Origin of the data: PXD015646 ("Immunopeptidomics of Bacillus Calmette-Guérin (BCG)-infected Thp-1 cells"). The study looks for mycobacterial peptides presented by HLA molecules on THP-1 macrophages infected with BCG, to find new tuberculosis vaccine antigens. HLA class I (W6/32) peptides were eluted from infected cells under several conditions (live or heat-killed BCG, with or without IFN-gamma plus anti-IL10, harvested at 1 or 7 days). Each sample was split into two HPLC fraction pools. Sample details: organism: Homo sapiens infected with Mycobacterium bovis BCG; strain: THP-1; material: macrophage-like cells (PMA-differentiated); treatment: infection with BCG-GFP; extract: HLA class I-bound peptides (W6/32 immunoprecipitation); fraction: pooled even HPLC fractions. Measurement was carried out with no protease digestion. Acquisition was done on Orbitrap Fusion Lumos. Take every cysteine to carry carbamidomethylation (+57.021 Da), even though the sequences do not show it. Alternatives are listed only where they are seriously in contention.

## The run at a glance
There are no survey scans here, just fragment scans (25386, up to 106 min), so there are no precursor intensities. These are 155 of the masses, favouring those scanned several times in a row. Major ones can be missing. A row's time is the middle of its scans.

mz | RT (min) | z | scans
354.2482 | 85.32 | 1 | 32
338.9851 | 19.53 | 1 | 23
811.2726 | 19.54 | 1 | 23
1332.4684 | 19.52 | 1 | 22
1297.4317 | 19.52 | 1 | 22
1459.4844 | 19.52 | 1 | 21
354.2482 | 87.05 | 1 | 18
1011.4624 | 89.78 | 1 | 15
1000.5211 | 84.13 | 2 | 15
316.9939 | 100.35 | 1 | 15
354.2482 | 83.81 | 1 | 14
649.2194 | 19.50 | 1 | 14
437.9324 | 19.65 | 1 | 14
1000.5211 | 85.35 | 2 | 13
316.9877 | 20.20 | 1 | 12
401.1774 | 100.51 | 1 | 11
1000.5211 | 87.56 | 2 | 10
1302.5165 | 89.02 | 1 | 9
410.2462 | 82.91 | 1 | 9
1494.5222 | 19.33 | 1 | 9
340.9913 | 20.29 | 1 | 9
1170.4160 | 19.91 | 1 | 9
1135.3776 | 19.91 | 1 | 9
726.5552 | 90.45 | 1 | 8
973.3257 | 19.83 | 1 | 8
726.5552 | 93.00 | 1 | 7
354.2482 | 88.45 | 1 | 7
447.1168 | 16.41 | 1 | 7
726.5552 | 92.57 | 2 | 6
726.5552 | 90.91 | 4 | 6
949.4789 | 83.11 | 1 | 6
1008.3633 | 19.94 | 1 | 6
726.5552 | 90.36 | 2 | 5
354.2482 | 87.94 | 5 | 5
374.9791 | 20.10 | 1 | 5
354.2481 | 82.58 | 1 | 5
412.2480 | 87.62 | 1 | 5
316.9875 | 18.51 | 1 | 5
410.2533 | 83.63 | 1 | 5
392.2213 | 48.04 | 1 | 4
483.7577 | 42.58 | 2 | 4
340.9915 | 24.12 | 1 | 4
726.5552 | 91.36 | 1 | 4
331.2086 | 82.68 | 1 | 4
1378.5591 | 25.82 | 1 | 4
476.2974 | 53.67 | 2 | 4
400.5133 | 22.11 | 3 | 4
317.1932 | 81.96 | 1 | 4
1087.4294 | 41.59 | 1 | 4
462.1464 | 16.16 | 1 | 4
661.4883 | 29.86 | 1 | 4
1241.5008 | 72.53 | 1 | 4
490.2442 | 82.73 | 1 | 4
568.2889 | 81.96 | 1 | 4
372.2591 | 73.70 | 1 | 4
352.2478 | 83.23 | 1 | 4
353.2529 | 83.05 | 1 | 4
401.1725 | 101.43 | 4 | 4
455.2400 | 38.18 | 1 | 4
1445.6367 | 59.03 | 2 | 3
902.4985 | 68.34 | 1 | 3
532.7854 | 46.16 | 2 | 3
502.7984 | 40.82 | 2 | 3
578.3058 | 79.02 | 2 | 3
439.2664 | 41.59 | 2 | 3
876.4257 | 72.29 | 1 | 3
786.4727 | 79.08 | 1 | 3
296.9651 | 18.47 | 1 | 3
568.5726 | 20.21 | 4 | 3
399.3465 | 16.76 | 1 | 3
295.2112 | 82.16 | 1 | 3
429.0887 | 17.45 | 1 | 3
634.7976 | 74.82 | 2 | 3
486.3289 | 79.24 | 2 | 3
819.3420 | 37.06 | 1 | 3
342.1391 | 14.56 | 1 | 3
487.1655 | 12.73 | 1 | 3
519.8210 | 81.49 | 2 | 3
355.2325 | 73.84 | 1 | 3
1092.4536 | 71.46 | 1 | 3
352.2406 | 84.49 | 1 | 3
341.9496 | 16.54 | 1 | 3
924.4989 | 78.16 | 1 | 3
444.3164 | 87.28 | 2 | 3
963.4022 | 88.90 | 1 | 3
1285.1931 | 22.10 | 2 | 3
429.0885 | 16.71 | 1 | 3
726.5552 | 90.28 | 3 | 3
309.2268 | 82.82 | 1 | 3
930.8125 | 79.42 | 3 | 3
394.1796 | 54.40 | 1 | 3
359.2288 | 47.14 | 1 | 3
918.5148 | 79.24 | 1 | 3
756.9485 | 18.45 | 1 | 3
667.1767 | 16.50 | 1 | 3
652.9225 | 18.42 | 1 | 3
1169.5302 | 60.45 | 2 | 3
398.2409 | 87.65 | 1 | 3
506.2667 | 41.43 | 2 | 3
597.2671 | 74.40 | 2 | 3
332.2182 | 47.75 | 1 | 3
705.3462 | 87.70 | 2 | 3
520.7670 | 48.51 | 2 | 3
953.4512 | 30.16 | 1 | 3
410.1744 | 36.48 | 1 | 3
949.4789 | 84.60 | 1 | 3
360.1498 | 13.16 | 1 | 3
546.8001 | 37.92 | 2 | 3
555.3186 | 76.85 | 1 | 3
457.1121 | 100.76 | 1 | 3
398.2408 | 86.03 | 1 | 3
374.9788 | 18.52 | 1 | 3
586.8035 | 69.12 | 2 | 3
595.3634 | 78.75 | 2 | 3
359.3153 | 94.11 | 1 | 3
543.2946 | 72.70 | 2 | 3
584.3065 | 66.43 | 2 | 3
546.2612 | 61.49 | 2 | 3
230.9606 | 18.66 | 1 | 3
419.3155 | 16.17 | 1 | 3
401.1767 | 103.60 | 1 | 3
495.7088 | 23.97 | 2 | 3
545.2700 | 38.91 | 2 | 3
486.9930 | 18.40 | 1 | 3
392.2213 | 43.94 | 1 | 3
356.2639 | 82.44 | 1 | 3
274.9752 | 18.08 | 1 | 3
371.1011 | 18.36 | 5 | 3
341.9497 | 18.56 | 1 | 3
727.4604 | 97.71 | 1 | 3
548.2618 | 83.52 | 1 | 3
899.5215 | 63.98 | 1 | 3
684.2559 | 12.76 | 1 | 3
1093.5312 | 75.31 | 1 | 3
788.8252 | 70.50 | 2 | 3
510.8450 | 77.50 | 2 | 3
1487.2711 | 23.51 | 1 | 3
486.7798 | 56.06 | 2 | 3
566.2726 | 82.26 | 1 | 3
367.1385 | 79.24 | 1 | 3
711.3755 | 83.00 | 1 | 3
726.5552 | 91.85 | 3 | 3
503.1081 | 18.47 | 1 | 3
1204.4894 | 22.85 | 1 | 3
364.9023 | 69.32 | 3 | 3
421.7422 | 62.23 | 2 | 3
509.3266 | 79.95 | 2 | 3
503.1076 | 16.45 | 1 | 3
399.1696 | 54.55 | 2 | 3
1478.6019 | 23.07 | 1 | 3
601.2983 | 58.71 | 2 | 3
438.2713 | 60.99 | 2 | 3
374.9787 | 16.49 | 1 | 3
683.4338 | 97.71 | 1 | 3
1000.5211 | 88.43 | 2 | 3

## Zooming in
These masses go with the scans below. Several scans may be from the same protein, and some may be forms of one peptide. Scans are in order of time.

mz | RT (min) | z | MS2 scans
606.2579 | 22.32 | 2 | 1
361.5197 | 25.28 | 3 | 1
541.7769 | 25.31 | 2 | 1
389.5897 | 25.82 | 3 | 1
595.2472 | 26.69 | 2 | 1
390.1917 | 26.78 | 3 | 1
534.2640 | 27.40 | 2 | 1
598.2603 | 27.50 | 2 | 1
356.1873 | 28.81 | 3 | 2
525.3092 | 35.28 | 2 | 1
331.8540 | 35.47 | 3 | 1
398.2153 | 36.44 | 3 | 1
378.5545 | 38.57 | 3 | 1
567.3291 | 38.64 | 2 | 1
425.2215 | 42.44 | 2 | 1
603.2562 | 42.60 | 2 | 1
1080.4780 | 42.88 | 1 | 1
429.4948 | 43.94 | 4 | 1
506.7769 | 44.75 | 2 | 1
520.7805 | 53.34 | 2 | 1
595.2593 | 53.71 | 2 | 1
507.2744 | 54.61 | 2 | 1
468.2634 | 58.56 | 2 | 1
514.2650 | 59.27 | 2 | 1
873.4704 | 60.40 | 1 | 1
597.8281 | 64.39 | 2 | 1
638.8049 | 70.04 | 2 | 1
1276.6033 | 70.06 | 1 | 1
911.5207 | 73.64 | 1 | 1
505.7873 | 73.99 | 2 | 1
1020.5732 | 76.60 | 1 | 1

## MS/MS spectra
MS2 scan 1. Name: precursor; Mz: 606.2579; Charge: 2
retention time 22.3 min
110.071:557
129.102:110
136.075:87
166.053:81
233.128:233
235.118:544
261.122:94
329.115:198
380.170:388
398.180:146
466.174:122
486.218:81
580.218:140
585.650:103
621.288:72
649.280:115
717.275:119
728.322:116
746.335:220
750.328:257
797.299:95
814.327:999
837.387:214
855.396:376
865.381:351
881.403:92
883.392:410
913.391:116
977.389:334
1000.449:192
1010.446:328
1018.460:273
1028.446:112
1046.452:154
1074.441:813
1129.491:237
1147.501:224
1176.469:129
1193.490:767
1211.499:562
Peak identities: {"166.053": "y1", "329.115": "y2", "466.174": "y3", "580.218": "y4", "717.275": "y5", "814.327": "y6", "977.389": "y7", "1074.441": "y8", "235.118": "b2", "398.180": "b3", "746.335": "b6", "883.392": "b7", "1046.452": "b8", "750.328": "y6-64", "797.299": "y6-17", "913.391": "y7-64", "1010.446": "y8-64", "380.170": "b3-18", "728.322": "b6-18", "865.381": "b7-18", "1028.446": "b8-18", "855.396": "a7", "1018.460": "a8", "1211.499": "parent", "233.128": "int(PY-28)", "261.122": "int(PY)", "486.218": "int(PHNH)", "649.280": "int(PHNHY)", "110.071": "imm(H)", "136.075": "imm(Y)"}
Best hit: HPYPHNHYM(+15.99) (0.99)

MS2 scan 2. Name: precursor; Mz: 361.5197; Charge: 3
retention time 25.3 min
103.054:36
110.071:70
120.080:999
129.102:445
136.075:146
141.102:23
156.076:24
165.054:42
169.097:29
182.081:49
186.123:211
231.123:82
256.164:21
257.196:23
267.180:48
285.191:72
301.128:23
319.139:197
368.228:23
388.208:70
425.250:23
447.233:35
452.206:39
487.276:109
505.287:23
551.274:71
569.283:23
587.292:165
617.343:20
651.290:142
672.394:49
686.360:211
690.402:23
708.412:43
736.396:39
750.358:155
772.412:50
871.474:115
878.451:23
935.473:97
Peak identities: {"182.081": "y1", "319.139": "y2", "447.233": "y3", "651.290": "y5", "750.358": "y6", "878.451": "y7", "935.473": "y8", "301.128": "y2-18", "587.292": "y5-64", "686.360": "y6-64", "871.474": "y8-64", "186.123": "int(GK)", "285.191": "int(GKV)", "110.071": "imm(H)", "120.080": "imm(F)", "136.075": "imm(Y)"}
Best hit: FGKVGM(+15.99)KHY (0.99)

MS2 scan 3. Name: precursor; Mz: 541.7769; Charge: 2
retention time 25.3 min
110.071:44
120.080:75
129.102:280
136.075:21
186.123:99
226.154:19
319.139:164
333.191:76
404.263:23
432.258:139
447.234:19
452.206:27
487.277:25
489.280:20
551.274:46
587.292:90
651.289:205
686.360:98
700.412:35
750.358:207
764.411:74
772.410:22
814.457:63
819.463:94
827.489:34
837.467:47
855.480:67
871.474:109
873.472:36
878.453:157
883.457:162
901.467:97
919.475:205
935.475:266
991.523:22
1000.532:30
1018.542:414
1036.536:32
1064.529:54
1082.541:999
Same neutral mass as scan 2, at another charge and at about the same time. Recurring here: scan 2's y2, y3, y5, y6, y7 and y8.
Peak identities: {"319.139": "y2", "447.234": "y3", "651.289": "y5", "750.358": "y6", "878.453": "y7", "935.475": "y8", "333.191": "b3", "432.258": "b4", "489.280": "b5", "764.411": "b7", "901.467": "b8", "587.292": "y5-64", "686.360": "y6-64", "814.457": "y7-64", "871.474": "y8-64", "700.412": "b7-64", "837.467": "b8-64", "883.457": "b8-18", "404.263": "a4", "873.472": "a8", "1082.541": "parent", "110.071": "imm(H)", "120.080": "imm(F)", "136.075": "imm(Y)"}
Best hit: FGKVGM(+15.99)KHY (0.99)

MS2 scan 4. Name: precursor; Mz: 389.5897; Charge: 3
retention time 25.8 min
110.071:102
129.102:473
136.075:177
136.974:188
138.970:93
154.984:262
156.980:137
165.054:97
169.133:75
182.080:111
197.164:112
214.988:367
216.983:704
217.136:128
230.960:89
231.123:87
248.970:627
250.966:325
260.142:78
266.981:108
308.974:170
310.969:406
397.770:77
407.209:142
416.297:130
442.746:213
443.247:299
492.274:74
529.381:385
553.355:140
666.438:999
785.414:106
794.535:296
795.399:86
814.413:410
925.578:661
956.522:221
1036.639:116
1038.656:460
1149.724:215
Peak identities: {"416.297": "y3", "529.381": "y4", "666.438": "y5", "794.535": "y6", "397.770": "y6^2", "925.578": "y7", "1038.656": "y8", "110.071": "imm(H)"}
Best hit: KIMKHLRKL (0.99)

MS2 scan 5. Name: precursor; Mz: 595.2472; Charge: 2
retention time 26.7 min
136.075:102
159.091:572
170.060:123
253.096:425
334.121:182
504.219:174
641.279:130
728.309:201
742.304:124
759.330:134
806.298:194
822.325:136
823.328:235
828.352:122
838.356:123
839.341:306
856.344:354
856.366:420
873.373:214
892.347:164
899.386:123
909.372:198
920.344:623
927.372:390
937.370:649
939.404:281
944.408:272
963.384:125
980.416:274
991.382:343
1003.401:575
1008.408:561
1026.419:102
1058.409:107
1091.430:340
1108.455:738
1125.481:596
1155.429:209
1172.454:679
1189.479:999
Peak identities: {"504.219": "y4", "641.279": "y5", "728.309": "y6", "856.366": "y7", "1003.401": "y8", "334.121": "b2", "823.328": "b6", "937.370": "b7", "1008.408": "b8", "838.356": "y7-18", "839.341": "y7-17", "939.404": "y8-64", "759.330": "b6-64", "806.298": "b6-17", "873.373": "b7-64", "920.344": "b7-17", "944.408": "b8-64", "991.382": "b8-17", "909.372": "a7", "980.416": "a8", "1189.479": "parent", "136.075": "imm(Y)", "159.091": "imm(W)"}
Best hit: WM(+15.99)QSHHNAY (0.99)

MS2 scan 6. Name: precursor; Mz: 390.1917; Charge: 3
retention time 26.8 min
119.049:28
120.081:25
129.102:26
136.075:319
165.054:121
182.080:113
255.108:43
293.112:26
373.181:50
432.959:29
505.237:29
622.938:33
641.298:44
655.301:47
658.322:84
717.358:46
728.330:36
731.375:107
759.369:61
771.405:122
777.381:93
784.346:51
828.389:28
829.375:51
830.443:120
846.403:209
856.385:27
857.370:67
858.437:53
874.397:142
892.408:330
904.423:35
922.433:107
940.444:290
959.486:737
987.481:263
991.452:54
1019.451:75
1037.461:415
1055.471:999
Peak identities: {"182.080": "y1", "655.301": "y5", "784.346": "y6", "940.444": "y7", "1055.471": "y8", "771.405": "b6", "858.437": "b7", "987.481": "b8", "293.112": "y2-18", "922.433": "y7-18", "1037.461": "y8-18", "830.443": "a7", "959.486": "a8", "373.181": "int(RSE)", "136.075": "imm(Y)"}
Best hit: LDRETRSEY (0.99)

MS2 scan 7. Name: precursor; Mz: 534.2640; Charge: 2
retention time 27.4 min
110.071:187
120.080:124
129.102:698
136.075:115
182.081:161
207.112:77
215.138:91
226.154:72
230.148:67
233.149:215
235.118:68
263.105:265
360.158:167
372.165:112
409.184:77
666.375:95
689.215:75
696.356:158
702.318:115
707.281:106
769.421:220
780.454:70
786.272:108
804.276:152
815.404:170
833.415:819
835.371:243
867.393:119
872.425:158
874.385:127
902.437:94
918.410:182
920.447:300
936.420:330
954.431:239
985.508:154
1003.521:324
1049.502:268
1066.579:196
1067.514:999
Peak identities: {"233.149": "y2", "696.356": "y6", "833.415": "y7", "920.447": "y8", "372.165": "b3", "707.281": "b6", "835.371": "b7", "936.420": "b8", "215.138": "y2-18", "769.421": "y7-64", "815.404": "y7-18", "902.437": "y8-18", "409.184": "b7-18^2", "872.425": "b8-64", "918.410": "b8-18", "207.112": "a2", "1067.514": "parent", "110.071": "imm(H)", "120.080": "imm(F)"}
Best hit: FSHSM(+15.99)TKTL (0.99)

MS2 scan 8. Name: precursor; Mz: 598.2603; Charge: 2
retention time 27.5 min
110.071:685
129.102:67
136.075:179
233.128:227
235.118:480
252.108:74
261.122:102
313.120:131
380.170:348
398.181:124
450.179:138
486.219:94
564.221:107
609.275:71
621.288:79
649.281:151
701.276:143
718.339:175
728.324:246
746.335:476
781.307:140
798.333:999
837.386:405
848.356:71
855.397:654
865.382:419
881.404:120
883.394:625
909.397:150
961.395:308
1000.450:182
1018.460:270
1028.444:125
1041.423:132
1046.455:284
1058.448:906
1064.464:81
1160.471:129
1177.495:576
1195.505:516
Relative to scan 1, this peptide measures about 16.00 Da lighter. Shared peaks include that scan's b2, b3, b6, b7 and b8. Shifted by that mass: that scan's y2 to 313.120, y3 to 450.179, y4 to 564.221, y5 to 701.276, y6 to 798.333.
Peak identities: {"313.120": "y2", "450.179": "y3", "564.221": "y4", "701.276": "y5", "798.333": "y6", "961.395": "y7", "1058.448": "y8", "235.118": "b2", "398.181": "b3", "746.335": "b6", "883.394": "b7", "1046.455": "b8", "781.307": "y6-17", "1041.423": "y8-17", "380.170": "b3-18", "728.324": "b6-18", "865.382": "b7-18", "1028.444": "b8-18", "718.339": "a6", "855.397": "a7", "1018.460": "a8", "1195.505": "parent", "233.128": "int(PY-28)", "252.108": "int(HN)", "261.122": "int(PY)", "486.219": "int(PHNH)", "609.275": "int(PYPHN)", "649.281": "int(PHNHY)", "110.071": "imm(H)", "136.075": "imm(Y)"}
Best hit: HPYPHNHYM (0.99)

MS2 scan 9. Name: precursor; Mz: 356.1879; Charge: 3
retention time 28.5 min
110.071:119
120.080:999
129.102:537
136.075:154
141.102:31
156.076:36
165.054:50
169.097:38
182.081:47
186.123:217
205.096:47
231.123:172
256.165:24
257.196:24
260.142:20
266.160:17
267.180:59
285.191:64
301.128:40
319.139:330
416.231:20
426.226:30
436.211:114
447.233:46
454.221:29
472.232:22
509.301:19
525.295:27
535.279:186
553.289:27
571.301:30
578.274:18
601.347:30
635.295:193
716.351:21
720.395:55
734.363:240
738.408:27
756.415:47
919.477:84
Relative to scan 2, the neutral mass is about 16.00 Da lighter. The peaks in common include scan 2's y1, y2 and y3. Moved by the same mass: that scan's y5 to 635.295, y6 to 734.363, y8 to 919.477.
Peak identities: {"182.081": "y1", "319.139": "y2", "447.233": "y3", "578.274": "y4", "635.295": "y5", "734.363": "y6", "919.477": "y8", "205.096": "b2", "301.128": "y2-18", "186.123": "int(GK)", "260.142": "int(MK)", "266.160": "int(KH)", "285.191": "int(GKV)", "416.231": "int(KVGM)", "454.221": "int(GMKH)", "110.071": "imm(H)", "120.080": "imm(F)", "136.075": "imm(Y)"}
Best hit: FGKVGMKHY (0.99)

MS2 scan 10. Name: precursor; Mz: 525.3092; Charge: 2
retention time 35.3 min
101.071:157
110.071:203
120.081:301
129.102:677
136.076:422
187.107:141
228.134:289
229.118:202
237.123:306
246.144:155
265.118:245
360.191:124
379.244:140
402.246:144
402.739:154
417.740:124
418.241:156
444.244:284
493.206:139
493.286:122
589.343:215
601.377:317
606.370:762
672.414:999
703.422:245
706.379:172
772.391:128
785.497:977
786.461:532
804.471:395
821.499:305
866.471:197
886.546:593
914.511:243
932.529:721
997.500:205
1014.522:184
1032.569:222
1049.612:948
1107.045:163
Peak identities: {"246.144": "y2", "444.244": "y4", "379.244": "b3", "493.286": "b4", "606.370": "b5", "703.422": "b6", "804.471": "b7", "402.739": "b7^2", "932.529": "b8", "228.134": "y2-18", "229.118": "y2-17", "589.343": "b5-17", "786.461": "b7-18", "914.511": "b8-18", "1049.612": "parent", "101.071": "imm(Q)", "110.071": "imm(H)"}
Best hit: KLHNLPTQV (0.99)

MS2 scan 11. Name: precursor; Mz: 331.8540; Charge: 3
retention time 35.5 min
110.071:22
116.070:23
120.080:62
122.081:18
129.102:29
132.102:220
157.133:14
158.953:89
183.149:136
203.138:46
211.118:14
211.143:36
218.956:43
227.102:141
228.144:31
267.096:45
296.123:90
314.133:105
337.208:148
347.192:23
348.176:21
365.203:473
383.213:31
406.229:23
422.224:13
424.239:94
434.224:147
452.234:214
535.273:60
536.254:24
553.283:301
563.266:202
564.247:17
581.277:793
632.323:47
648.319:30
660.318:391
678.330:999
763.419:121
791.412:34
Peak identities: {"132.102": "y1", "203.138": "y2", "228.144": "b2", "365.203": "b3", "452.234": "b4", "581.277": "b5", "678.330": "b6", "791.412": "b7", "211.118": "b2-17", "347.192": "b3-18", "348.176": "b3-17", "434.224": "b4-18", "563.266": "b5-18", "564.247": "b5-17", "660.318": "b6-18", "337.208": "a3", "424.239": "a4", "553.283": "a5", "763.419": "a7", "183.149": "int(PL-28)", "211.143": "int(PL)", "227.102": "int(EP)", "296.123": "int(SEP-18)", "314.133": "int(SEP)", "110.071": "imm(H)"}
Best hit: RAHSEPLAL (0.99)

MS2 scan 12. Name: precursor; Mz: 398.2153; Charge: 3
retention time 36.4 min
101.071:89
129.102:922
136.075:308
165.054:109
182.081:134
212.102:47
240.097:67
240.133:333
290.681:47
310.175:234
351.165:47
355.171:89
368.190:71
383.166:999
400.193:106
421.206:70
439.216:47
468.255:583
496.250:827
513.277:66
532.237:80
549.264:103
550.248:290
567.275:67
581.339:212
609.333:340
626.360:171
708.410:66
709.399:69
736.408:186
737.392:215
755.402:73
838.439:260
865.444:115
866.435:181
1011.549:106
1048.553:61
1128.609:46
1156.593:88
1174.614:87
Peak identities: {"182.081": "y1", "310.175": "y2", "439.216": "y3", "567.275": "y4", "400.193": "b3", "513.277": "b4", "626.360": "b5", "1011.549": "b8", "421.206": "y3-18", "549.264": "y4-18", "550.248": "y4-17", "383.166": "b3-17", "496.250": "b4-17", "609.333": "b5-17", "736.408": "b6-18", "737.392": "b6-17", "865.444": "b7-18", "866.435": "b7-17", "101.071": "a1", "136.075": "imm(Y)"}
Best hit: QDRLLQEKY (0.99)

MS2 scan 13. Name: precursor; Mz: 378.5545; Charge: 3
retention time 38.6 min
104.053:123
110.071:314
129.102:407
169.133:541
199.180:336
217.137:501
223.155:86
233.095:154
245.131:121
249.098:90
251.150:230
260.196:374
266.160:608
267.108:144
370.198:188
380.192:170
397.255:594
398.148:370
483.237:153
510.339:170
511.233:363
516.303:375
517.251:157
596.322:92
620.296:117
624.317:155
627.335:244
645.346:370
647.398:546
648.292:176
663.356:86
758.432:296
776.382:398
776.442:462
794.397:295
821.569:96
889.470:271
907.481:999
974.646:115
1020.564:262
Peak identities: {"260.196": "y2", "397.255": "y3", "510.339": "y4", "647.398": "y5", "776.442": "y6", "907.481": "y7", "1020.564": "y8", "624.317": "b5", "758.432": "y6-18", "889.470": "y7-18", "199.180": "a2", "596.322": "a5", "217.137": "int(LM-28)", "223.155": "int(HI-28)", "245.131": "int(LM)", "249.098": "int(EH-18)", "251.150": "int(HI)", "266.160": "int(HK)", "267.108": "int(EH)", "380.192": "int(EHI)", "398.148": "int(MEH)", "511.233": "int(LMEH)", "516.303": "int(HIHK)", "517.251": "int(EHIH)", "104.053": "imm(M)", "110.071": "imm(H)"}
Best hit: ILMEHIHKL (0.99)

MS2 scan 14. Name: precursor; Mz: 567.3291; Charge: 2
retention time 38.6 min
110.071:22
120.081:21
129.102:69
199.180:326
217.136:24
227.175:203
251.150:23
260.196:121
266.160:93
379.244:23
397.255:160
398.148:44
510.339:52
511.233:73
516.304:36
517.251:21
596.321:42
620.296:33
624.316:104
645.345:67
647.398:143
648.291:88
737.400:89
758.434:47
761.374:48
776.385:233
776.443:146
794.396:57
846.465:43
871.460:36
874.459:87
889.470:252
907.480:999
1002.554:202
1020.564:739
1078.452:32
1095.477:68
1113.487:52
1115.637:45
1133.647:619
The same neutral mass as scan 13, in a different charge state and at about the same time. The peaks in common include that scan's b5, y2, y3, y4, y5, y6, y7 and y8.
Peak identities: {"260.196": "y2", "397.255": "y3", "510.339": "y4", "647.398": "y5", "776.443": "y6", "907.480": "y7", "1020.564": "y8", "227.175": "b2", "624.316": "b5", "737.400": "b6", "874.459": "b7", "1002.554": "b8", "379.244": "y3-18", "758.434": "y6-18", "889.470": "y7-18", "199.180": "a2", "596.321": "a5", "846.465": "a7", "1133.647": "parent", "251.150": "int(HI)", "266.160": "int(HK)", "398.148": "int(MEH)", "511.233": "int(LMEH)", "516.304": "int(HIHK)", "517.251": "int(EHIH)", "110.071": "imm(H)"}
Best hit: ILMEHIHKL (0.99)

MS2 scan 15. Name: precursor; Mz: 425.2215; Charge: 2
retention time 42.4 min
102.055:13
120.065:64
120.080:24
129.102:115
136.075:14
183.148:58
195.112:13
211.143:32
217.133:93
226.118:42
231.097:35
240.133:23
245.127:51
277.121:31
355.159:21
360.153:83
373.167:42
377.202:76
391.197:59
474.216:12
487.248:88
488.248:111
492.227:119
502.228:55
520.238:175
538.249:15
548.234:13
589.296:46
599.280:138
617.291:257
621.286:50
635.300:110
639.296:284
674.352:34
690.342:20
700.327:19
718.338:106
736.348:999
Peak identities: {"120.065": "y1", "377.202": "y3", "492.227": "y4", "639.296": "y5", "736.348": "y6", "211.143": "b2", "102.055": "y1-18", "231.097": "y2-18", "474.216": "y4-18", "621.286": "y5-18", "718.338": "y6-18", "183.148": "a2", "217.133": "int(PF-28)", "245.127": "int(PF)", "360.153": "int(PFD)", "391.197": "int(FDK)", "488.248": "int(PFDK)", "520.238": "int(FDKE)", "617.291": "int(PFDKE)", "120.080": "imm(F)"}
Best hit: LPFDKET (0.90)

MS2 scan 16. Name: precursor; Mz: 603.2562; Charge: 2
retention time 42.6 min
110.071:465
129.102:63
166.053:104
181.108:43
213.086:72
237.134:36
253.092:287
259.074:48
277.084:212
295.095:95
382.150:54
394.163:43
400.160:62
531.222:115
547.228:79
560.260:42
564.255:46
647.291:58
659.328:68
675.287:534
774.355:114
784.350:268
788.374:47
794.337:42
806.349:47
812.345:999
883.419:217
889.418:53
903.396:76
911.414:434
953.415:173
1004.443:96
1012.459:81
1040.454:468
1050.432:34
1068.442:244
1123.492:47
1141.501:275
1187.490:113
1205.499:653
Peak identities: {"166.053": "y1", "295.095": "y2", "394.163": "y3", "531.222": "y4", "806.349": "y6", "953.415": "y7", "1068.442": "y8", "253.092": "b2", "400.160": "b3", "547.228": "b4", "675.287": "b5", "812.345": "b6", "911.414": "b7", "1040.454": "b8", "277.084": "y2-18", "889.418": "y7-64", "1004.443": "y8-64", "1050.432": "y8-18", "382.150": "b3-18", "794.337": "b6-18", "647.291": "a5", "784.350": "a6", "883.419": "a7", "1012.459": "a8", "1205.499": "parent", "237.134": "int(HV)", "560.260": "int(FFQH)", "110.071": "imm(H)"}
Best hit: HDFFQHVEM(+15.99) (0.99)

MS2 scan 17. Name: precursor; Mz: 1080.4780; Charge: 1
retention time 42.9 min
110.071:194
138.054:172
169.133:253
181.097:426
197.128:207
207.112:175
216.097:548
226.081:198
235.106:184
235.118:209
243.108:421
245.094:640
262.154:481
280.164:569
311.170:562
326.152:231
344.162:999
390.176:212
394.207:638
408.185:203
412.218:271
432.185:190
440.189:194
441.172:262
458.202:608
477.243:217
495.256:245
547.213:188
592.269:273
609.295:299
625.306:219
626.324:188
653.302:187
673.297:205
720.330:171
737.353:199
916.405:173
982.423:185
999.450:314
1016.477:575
Peak identities: {"408.185": "y3", "245.094": "b2", "344.162": "b3", "458.202": "b4", "673.297": "b6", "390.176": "y3-18", "916.405": "y8-17", "181.097": "b2-64", "280.164": "b3-64", "394.207": "b4-64", "440.189": "b4-18", "495.256": "b5-64", "609.295": "b6-64", "737.353": "b7-64", "1016.477": "parent-64", "311.170": "int(PVN)", "412.218": "int(PVNT)"}
Best hit: M(+15.99)PVNTNQNF (0.99)

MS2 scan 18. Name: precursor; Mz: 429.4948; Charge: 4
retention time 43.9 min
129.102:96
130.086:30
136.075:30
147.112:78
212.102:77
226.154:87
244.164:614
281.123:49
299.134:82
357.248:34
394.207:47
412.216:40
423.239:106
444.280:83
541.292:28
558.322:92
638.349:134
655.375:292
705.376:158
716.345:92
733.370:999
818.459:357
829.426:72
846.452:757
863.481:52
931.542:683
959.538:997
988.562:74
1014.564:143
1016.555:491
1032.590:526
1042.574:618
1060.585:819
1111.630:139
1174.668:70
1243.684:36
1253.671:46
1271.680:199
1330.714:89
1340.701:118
Peak identities: {"147.112": "y1", "244.164": "y2", "357.248": "y3", "444.280": "y4", "558.322": "y5", "655.375": "y6", "1111.630": "y10", "733.370": "b5", "846.452": "b6", "959.538": "b7", "1060.585": "b8", "1271.680": "b10", "129.102": "y1-18", "130.086": "y1-17", "226.154": "y2-18", "541.292": "y5-17", "638.349": "y6-17", "716.345": "b5-17", "829.426": "b6-17", "1042.574": "b8-18", "1253.671": "b10-18", "1340.701": "b11-18", "705.376": "a5", "818.459": "a6", "931.542": "a7", "1032.590": "a8", "1243.684": "a10", "212.102": "int(PN)", "281.123": "int(PNS-18)", "299.134": "int(PNS)", "412.216": "int(PNSI)", "136.075": "imm(Y)"}
Best hit: RQRYEILTPNSIPK (0.99)

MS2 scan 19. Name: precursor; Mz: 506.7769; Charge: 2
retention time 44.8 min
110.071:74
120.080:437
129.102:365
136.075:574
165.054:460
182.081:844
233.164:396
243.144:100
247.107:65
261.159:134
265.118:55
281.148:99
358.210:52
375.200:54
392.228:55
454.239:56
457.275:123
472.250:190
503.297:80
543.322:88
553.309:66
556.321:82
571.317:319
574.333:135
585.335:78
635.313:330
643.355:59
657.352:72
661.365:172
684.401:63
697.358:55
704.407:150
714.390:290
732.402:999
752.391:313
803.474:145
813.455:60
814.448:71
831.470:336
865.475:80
Peak identities: {"182.081": "y1", "281.148": "y2", "752.391": "y7", "865.475": "y8", "261.159": "b2", "375.200": "b3", "503.297": "b4", "574.333": "b5", "661.365": "b6", "732.402": "b7", "831.470": "b8", "243.144": "b4-18^2", "556.321": "b5-18", "643.355": "b6-18", "714.390": "b7-18", "813.455": "b8-18", "814.448": "b8-17", "233.164": "a2", "704.407": "a7", "803.474": "a8", "358.210": "int(KASA)", "120.080": "imm(F)", "136.075": "imm(Y)"}
Best hit: FLNKASAVY (0.99)

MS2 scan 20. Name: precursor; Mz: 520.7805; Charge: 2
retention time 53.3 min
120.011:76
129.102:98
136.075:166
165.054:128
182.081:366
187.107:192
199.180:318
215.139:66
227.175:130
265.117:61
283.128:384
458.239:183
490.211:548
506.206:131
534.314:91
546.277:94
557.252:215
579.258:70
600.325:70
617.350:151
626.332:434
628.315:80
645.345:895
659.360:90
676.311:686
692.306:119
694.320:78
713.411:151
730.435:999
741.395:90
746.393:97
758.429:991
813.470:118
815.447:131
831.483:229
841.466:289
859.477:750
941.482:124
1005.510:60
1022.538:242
Peak identities: {"182.081": "y1", "283.128": "y2", "941.482": "y8", "645.345": "b6", "758.429": "b7", "859.477": "b8", "265.117": "y2-18", "628.315": "b6-17", "741.395": "b7-17", "841.466": "b8-18", "129.102": "a2", "617.350": "a6", "730.435": "a7", "831.483": "a8", "215.139": "int(LT)", "136.075": "imm(Y)"}
Best hit: VGRFGQLTY (0.99)

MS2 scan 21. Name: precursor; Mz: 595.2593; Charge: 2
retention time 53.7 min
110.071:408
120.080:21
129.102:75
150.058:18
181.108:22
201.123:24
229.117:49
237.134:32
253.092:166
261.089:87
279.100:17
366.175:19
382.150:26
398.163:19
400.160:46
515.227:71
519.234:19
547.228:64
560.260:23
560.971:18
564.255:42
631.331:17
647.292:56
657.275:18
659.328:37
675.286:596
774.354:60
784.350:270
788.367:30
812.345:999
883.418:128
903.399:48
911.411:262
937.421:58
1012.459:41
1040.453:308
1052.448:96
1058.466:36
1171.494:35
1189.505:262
Relative to scan 16, this peptide measures about 15.99 Da lighter. Recurring here: that scan's b2, b3, b4, b5, b6, b7 and b8. Moved by the same mass: that scan's y1 to 150.058, y2 to 279.100, y4 to 515.227, y7 to 937.421, y8 to 1052.448.
Peak identities: {"150.058": "y1", "279.100": "y2", "515.227": "y4", "937.421": "y7", "1052.448": "y8", "253.092": "b2", "400.160": "b3", "547.228": "b4", "675.286": "b5", "812.345": "b6", "911.411": "b7", "1040.453": "b8", "261.089": "y2-18", "382.150": "b3-18", "657.275": "b5-18", "398.163": "b6-17^2", "519.234": "a4", "647.292": "a5", "784.350": "a6", "883.418": "a7", "1012.459": "a8", "1189.505": "parent", "201.123": "int(VE-28)", "229.117": "int(VE)", "237.134": "int(HV)", "366.175": "int(HVE)", "560.260": "int(FFQH)", "110.071": "imm(H)", "120.080": "imm(F)"}
Best hit: HDFFQHVEM (0.99)

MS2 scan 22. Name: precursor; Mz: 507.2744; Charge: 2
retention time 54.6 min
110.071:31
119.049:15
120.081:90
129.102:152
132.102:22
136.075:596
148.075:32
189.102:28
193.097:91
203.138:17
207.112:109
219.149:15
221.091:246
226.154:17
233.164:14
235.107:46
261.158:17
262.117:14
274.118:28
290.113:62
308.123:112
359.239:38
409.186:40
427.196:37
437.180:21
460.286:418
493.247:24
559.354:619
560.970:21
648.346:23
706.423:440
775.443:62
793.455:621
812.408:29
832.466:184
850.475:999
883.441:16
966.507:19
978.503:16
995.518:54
Peak identities: {"132.102": "y1", "203.138": "y2", "359.239": "y3", "460.286": "y4", "559.354": "y5", "706.423": "y6", "793.455": "y7", "850.475": "y8", "221.091": "b2", "308.123": "b3", "775.443": "y7-18", "832.466": "y8-18", "290.113": "b3-18", "437.180": "b4-18", "193.097": "a2", "207.112": "int(SF-28)", "235.107": "int(SF)", "120.081": "imm(F)", "136.075": "imm(Y)"}
Best hit: YGSFVTRAL (0.99)

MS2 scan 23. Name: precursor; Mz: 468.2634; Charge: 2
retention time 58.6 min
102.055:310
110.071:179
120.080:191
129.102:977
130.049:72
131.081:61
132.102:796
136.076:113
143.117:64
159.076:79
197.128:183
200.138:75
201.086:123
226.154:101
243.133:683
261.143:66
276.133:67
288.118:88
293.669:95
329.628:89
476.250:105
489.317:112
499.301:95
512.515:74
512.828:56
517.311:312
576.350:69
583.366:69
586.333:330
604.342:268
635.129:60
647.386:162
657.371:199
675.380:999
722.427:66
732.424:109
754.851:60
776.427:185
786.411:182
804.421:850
Peak identities: {"132.102": "y1", "261.143": "y2", "200.138": "b2", "517.311": "b5", "604.342": "b6", "675.380": "b7", "804.421": "b8", "243.133": "y2-18", "499.301": "b5-18", "586.333": "b6-18", "293.669": "b6-18^2", "657.371": "b7-18", "786.411": "b8-18", "489.317": "a5", "576.350": "a6", "647.386": "a7", "776.427": "a8", "131.081": "int(SA-28)", "159.076": "int(SA)", "201.086": "int(AE)", "276.133": "int(AFG)", "288.118": "int(SAE)", "102.055": "imm(E)", "120.080": "imm(F)"}
Best hit: KAFGLSAEL (0.99)

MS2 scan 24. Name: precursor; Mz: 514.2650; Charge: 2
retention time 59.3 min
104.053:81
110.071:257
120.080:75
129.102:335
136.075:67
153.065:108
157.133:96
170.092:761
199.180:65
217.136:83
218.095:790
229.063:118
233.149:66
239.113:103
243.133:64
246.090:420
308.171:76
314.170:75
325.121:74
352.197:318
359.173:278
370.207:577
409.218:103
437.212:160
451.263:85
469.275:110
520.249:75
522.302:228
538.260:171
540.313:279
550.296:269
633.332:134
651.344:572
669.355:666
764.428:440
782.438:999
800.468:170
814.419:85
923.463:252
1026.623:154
Peak identities: {"233.149": "y2", "370.207": "y3", "469.275": "y4", "540.313": "y5", "669.355": "y6", "782.438": "y7", "246.090": "b2", "359.173": "b3", "352.197": "y3-18", "451.263": "y4-18", "522.302": "y5-18", "651.344": "y6-18", "764.428": "y7-18", "229.063": "b2-17", "218.095": "a2", "239.113": "int(HT)", "243.133": "int(LE)", "308.171": "int(AVH)", "314.170": "int(LEA)", "409.218": "int(AVHT)", "437.212": "int(EAVH)", "104.053": "imm(M)", "110.071": "imm(H)"}
Best hit: NMLEAVHTI (0.99)

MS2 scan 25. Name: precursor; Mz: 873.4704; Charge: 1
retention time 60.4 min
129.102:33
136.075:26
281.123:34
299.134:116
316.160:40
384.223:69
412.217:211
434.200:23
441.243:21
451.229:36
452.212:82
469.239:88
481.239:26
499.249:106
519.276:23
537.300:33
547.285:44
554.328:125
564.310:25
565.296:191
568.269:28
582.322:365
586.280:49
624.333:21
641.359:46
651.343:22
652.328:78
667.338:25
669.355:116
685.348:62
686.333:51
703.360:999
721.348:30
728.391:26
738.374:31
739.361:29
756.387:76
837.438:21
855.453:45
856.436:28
Peak identities: {"519.276": "y5", "703.360": "y7", "469.239": "b5", "582.322": "b6", "669.355": "b7", "756.387": "b8", "685.348": "y7-18", "686.333": "y7-17", "451.229": "b5-18", "452.212": "b5-17", "564.310": "b6-18", "565.296": "b6-17", "651.343": "b7-18", "652.328": "b7-17", "738.374": "b8-18", "739.361": "b8-17", "441.243": "a5", "554.328": "a6", "641.359": "a7", "728.391": "a8", "855.453": "parent-18", "856.436": "parent-17", "281.123": "int(PSN-18)", "299.134": "int(PSN)", "412.217": "int(LPSN)", "499.249": "int(PSNIS)", "586.280": "int(PSNISS)"}
Best hit: GLPSNISSV (0.99)

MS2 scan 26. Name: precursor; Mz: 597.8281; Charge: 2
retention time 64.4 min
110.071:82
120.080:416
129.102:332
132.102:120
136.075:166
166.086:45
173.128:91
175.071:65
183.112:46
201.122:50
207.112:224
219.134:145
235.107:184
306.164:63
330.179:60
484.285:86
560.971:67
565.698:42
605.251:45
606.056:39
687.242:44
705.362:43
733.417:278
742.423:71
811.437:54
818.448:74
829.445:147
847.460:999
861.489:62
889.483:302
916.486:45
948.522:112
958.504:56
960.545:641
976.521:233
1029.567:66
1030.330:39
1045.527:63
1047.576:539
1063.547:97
Peak identities: {"132.102": "y1", "219.134": "y2", "306.164": "y3", "733.417": "y7", "847.460": "y8", "960.545": "y9", "1047.576": "y10", "235.107": "b2", "705.362": "b6", "818.448": "b7", "889.483": "b8", "976.521": "b9", "1063.547": "b10", "201.122": "y2-18", "829.445": "y8-18", "1029.567": "y10-18", "330.179": "b3-18", "958.504": "b9-18", "207.112": "a2", "861.489": "a8", "948.522": "a9", "175.071": "int(SS)", "120.080": "imm(F)"}
Best hit: FSINSRLASSL (0.99)

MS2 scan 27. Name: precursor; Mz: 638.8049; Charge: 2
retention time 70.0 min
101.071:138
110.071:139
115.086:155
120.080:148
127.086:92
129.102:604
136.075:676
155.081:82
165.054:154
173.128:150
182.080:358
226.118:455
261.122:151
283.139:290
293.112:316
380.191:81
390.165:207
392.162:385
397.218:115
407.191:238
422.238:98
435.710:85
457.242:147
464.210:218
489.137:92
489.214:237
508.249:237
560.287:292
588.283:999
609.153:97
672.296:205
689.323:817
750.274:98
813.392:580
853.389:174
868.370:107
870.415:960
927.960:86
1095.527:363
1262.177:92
Peak identities: {"182.080": "y1", "407.191": "y3", "464.210": "y4", "689.323": "y6", "392.162": "b3", "489.214": "b4", "588.283": "b5", "813.392": "b7", "870.415": "b8", "1095.527": "b10", "293.112": "y2-17", "390.165": "y3-17", "672.296": "y6-17", "853.389": "b8-17", "560.287": "a5", "127.086": "int(GP-28)", "155.081": "int(GP)", "226.118": "int(PQ)", "261.122": "int(PY)", "283.139": "int(PQG)", "380.191": "int(PQGP)", "422.238": "int(PVPQ)", "457.242": "int(PYPV)", "508.249": "int(PQGPQ)", "101.071": "imm(Q)", "136.075": "imm(Y)"}
Best hit: MPYPVPQGPQY (0.95)

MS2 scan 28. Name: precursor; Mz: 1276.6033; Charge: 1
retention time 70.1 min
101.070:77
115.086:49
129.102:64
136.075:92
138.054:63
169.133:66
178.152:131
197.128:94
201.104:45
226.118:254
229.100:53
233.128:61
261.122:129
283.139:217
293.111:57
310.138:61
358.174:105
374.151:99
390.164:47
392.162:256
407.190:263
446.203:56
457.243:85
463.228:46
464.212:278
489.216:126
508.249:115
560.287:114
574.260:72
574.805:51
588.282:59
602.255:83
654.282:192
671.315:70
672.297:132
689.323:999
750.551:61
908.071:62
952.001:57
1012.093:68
Same neutral mass as scan 27, at another charge and at about the same time. The peaks in common include that scan's b3, b4, b5, y3, y4 and y6.
Peak identities: {"310.138": "y2", "407.190": "y3", "464.212": "y4", "689.323": "y6", "229.100": "b2", "392.162": "b3", "489.216": "b4", "588.282": "b5", "446.203": "y4-18", "672.297": "y6-17", "201.104": "a2", "560.287": "a5", "169.133": "int(PV-28)", "197.128": "int(PV)", "226.118": "int(PQ)", "233.128": "int(PY-28)", "261.122": "int(PY)", "283.139": "int(PQG)", "358.174": "int(PYP)", "457.243": "int(PYPV)", "508.249": "int(PQGPQ)", "101.070": "imm(Q)", "136.075": "imm(Y)"}
Best hit: MPYPVPQGPQY (0.99)

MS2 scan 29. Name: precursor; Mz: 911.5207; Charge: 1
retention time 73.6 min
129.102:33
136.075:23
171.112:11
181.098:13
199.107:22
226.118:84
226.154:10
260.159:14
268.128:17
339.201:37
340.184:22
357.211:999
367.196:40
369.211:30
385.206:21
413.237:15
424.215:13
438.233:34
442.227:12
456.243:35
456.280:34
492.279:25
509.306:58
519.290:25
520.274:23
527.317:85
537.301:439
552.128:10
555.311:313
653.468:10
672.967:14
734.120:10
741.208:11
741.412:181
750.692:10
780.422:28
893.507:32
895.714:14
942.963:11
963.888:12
Peak identities: {"260.159": "y2", "357.211": "y3", "456.280": "y4", "741.412": "y7", "171.112": "b2", "369.211": "b4", "456.243": "b5", "555.311": "b6", "780.422": "b8", "339.201": "y3-18", "438.233": "b5-18", "537.301": "b6-18", "527.317": "a6", "893.507": "parent-18", "181.098": "int(PT-18)", "199.107": "int(PT)", "226.118": "int(PQ)", "385.206": "int(PTSV)"}
Best hit: GLPTSVPQI (0.99)

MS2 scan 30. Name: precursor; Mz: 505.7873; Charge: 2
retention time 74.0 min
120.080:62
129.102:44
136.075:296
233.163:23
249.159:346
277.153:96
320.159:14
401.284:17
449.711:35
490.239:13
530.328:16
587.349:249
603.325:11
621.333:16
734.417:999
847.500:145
Peak identities: {"401.284": "y3", "530.328": "y4", "587.349": "y5", "734.417": "y6", "847.500": "y7", "277.153": "b2", "249.159": "a2", "490.239": "int(FGER)", "120.080": "imm(F)", "136.075": "imm(Y)"}
Best hit: YLFGERLL (0.99)

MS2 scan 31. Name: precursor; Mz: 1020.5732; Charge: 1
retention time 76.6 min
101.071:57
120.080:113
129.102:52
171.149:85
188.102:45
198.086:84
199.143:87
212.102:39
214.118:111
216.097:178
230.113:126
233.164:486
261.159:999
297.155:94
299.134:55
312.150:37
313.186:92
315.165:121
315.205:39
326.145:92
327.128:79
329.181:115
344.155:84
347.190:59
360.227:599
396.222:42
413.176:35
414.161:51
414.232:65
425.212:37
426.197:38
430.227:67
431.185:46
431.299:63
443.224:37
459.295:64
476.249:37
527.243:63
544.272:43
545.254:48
Peak identities: {"347.190": "y3", "261.159": "b2", "360.227": "b3", "459.295": "b4", "329.181": "y3-18", "430.227": "y4-18", "544.272": "y5-18", "545.254": "y5-17", "233.164": "a2", "431.299": "a4", "171.149": "int(VV-28)", "188.102": "int(NT-28)", "198.086": "int(NT-18)", "199.143": "int(VV)", "212.102": "int(TQ-18)", "214.118": "int(VN)", "216.097": "int(NT)", "230.113": "int(TQ)", "297.155": "int(VNT-18)", "313.186": "int(VVN)", "315.165": "int(VNT)", "326.145": "int(NTQ-18)", "344.155": "int(NTQ)", "414.232": "int(VVNT)", "443.224": "int(VNTQ)", "101.071": "imm(Q)", "120.080": "imm(F)"}
Best hit: FIVVNTQSL (0.98)

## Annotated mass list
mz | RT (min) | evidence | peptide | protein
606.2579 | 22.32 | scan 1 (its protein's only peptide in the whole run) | HPYPHNHYM(+15.99) | CITED2 (rests on one peptide)
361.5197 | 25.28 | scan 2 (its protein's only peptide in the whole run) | FGKVGM(+15.99)KHY | RPL27A (rests on one peptide)
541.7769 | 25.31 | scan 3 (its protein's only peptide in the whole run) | FGKVGM(+15.99)KHY | RPL27A (rests on one peptide)
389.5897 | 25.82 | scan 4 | KIMKHLRKL | RAPGEF1
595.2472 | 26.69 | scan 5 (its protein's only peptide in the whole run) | WM(+15.99)QSHHNAY | GEMIN8 (rests on one peptide)
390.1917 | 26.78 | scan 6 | LDRETRSEY | PCDHB2 (or a close relative)
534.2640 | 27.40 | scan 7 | FSHSM(+15.99)TKTL | GBP5
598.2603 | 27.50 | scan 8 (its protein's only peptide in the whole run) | HPYPHNHYM | CITED2 (rests on one peptide)
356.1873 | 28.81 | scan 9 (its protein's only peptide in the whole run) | FGKVGMKHY | RPL27A (rests on one peptide)
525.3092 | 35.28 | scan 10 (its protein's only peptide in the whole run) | KLHNLPTQV | BLTP3A (rests on one peptide)
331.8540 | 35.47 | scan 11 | RAHSEPLAL | DCAF15
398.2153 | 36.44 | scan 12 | QDRLLQEKY | LMO7
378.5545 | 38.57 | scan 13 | ILMEHIHKL | RPL19
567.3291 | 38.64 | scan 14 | ILMEHIHKL | RPL19
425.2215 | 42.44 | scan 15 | LPFDKET | -
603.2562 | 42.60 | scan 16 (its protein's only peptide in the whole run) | HDFFQHVEM(+15.99) | SF3B3 (rests on one peptide)
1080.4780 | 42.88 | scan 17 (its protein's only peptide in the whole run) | M(+15.99)PVNTNQNF | SCYL2 (rests on one peptide)
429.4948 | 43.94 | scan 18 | RQRYEILTPNSIPK | MYH9
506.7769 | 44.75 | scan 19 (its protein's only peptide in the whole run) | FLNKASAVY | LYPLAL1 (rests on one peptide)
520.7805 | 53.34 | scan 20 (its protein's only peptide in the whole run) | VGRFGQLTY | GFM1 (rests on one peptide)
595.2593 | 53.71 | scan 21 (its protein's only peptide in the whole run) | HDFFQHVEM | SF3B3 (rests on one peptide)
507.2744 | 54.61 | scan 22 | YGSFVTRAL | EIF3H
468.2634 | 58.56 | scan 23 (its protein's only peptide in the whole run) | KAFGLSAEL | ZNF473 (rests on one peptide)
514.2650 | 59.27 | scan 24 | NMLEAVHTI | TTK
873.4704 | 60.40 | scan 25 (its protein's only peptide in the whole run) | GLPSNISSV | WASHC1 (or a close relative) (rests on one peptide)
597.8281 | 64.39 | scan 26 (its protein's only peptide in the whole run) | FSINSRLASSL | CDC14A (rests on one peptide)
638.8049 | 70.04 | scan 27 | MPYPVPQGPQY | EIF4G3
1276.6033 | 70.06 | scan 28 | MPYPVPQGPQY | EIF4G3
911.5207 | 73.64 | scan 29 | GLPTSVPQI | MAST3
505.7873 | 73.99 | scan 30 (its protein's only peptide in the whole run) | YLFGERLL | NIFK (rests on one peptide)
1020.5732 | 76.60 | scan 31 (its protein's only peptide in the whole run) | FIVVNTQSL | LRIF1 (rests on one peptide)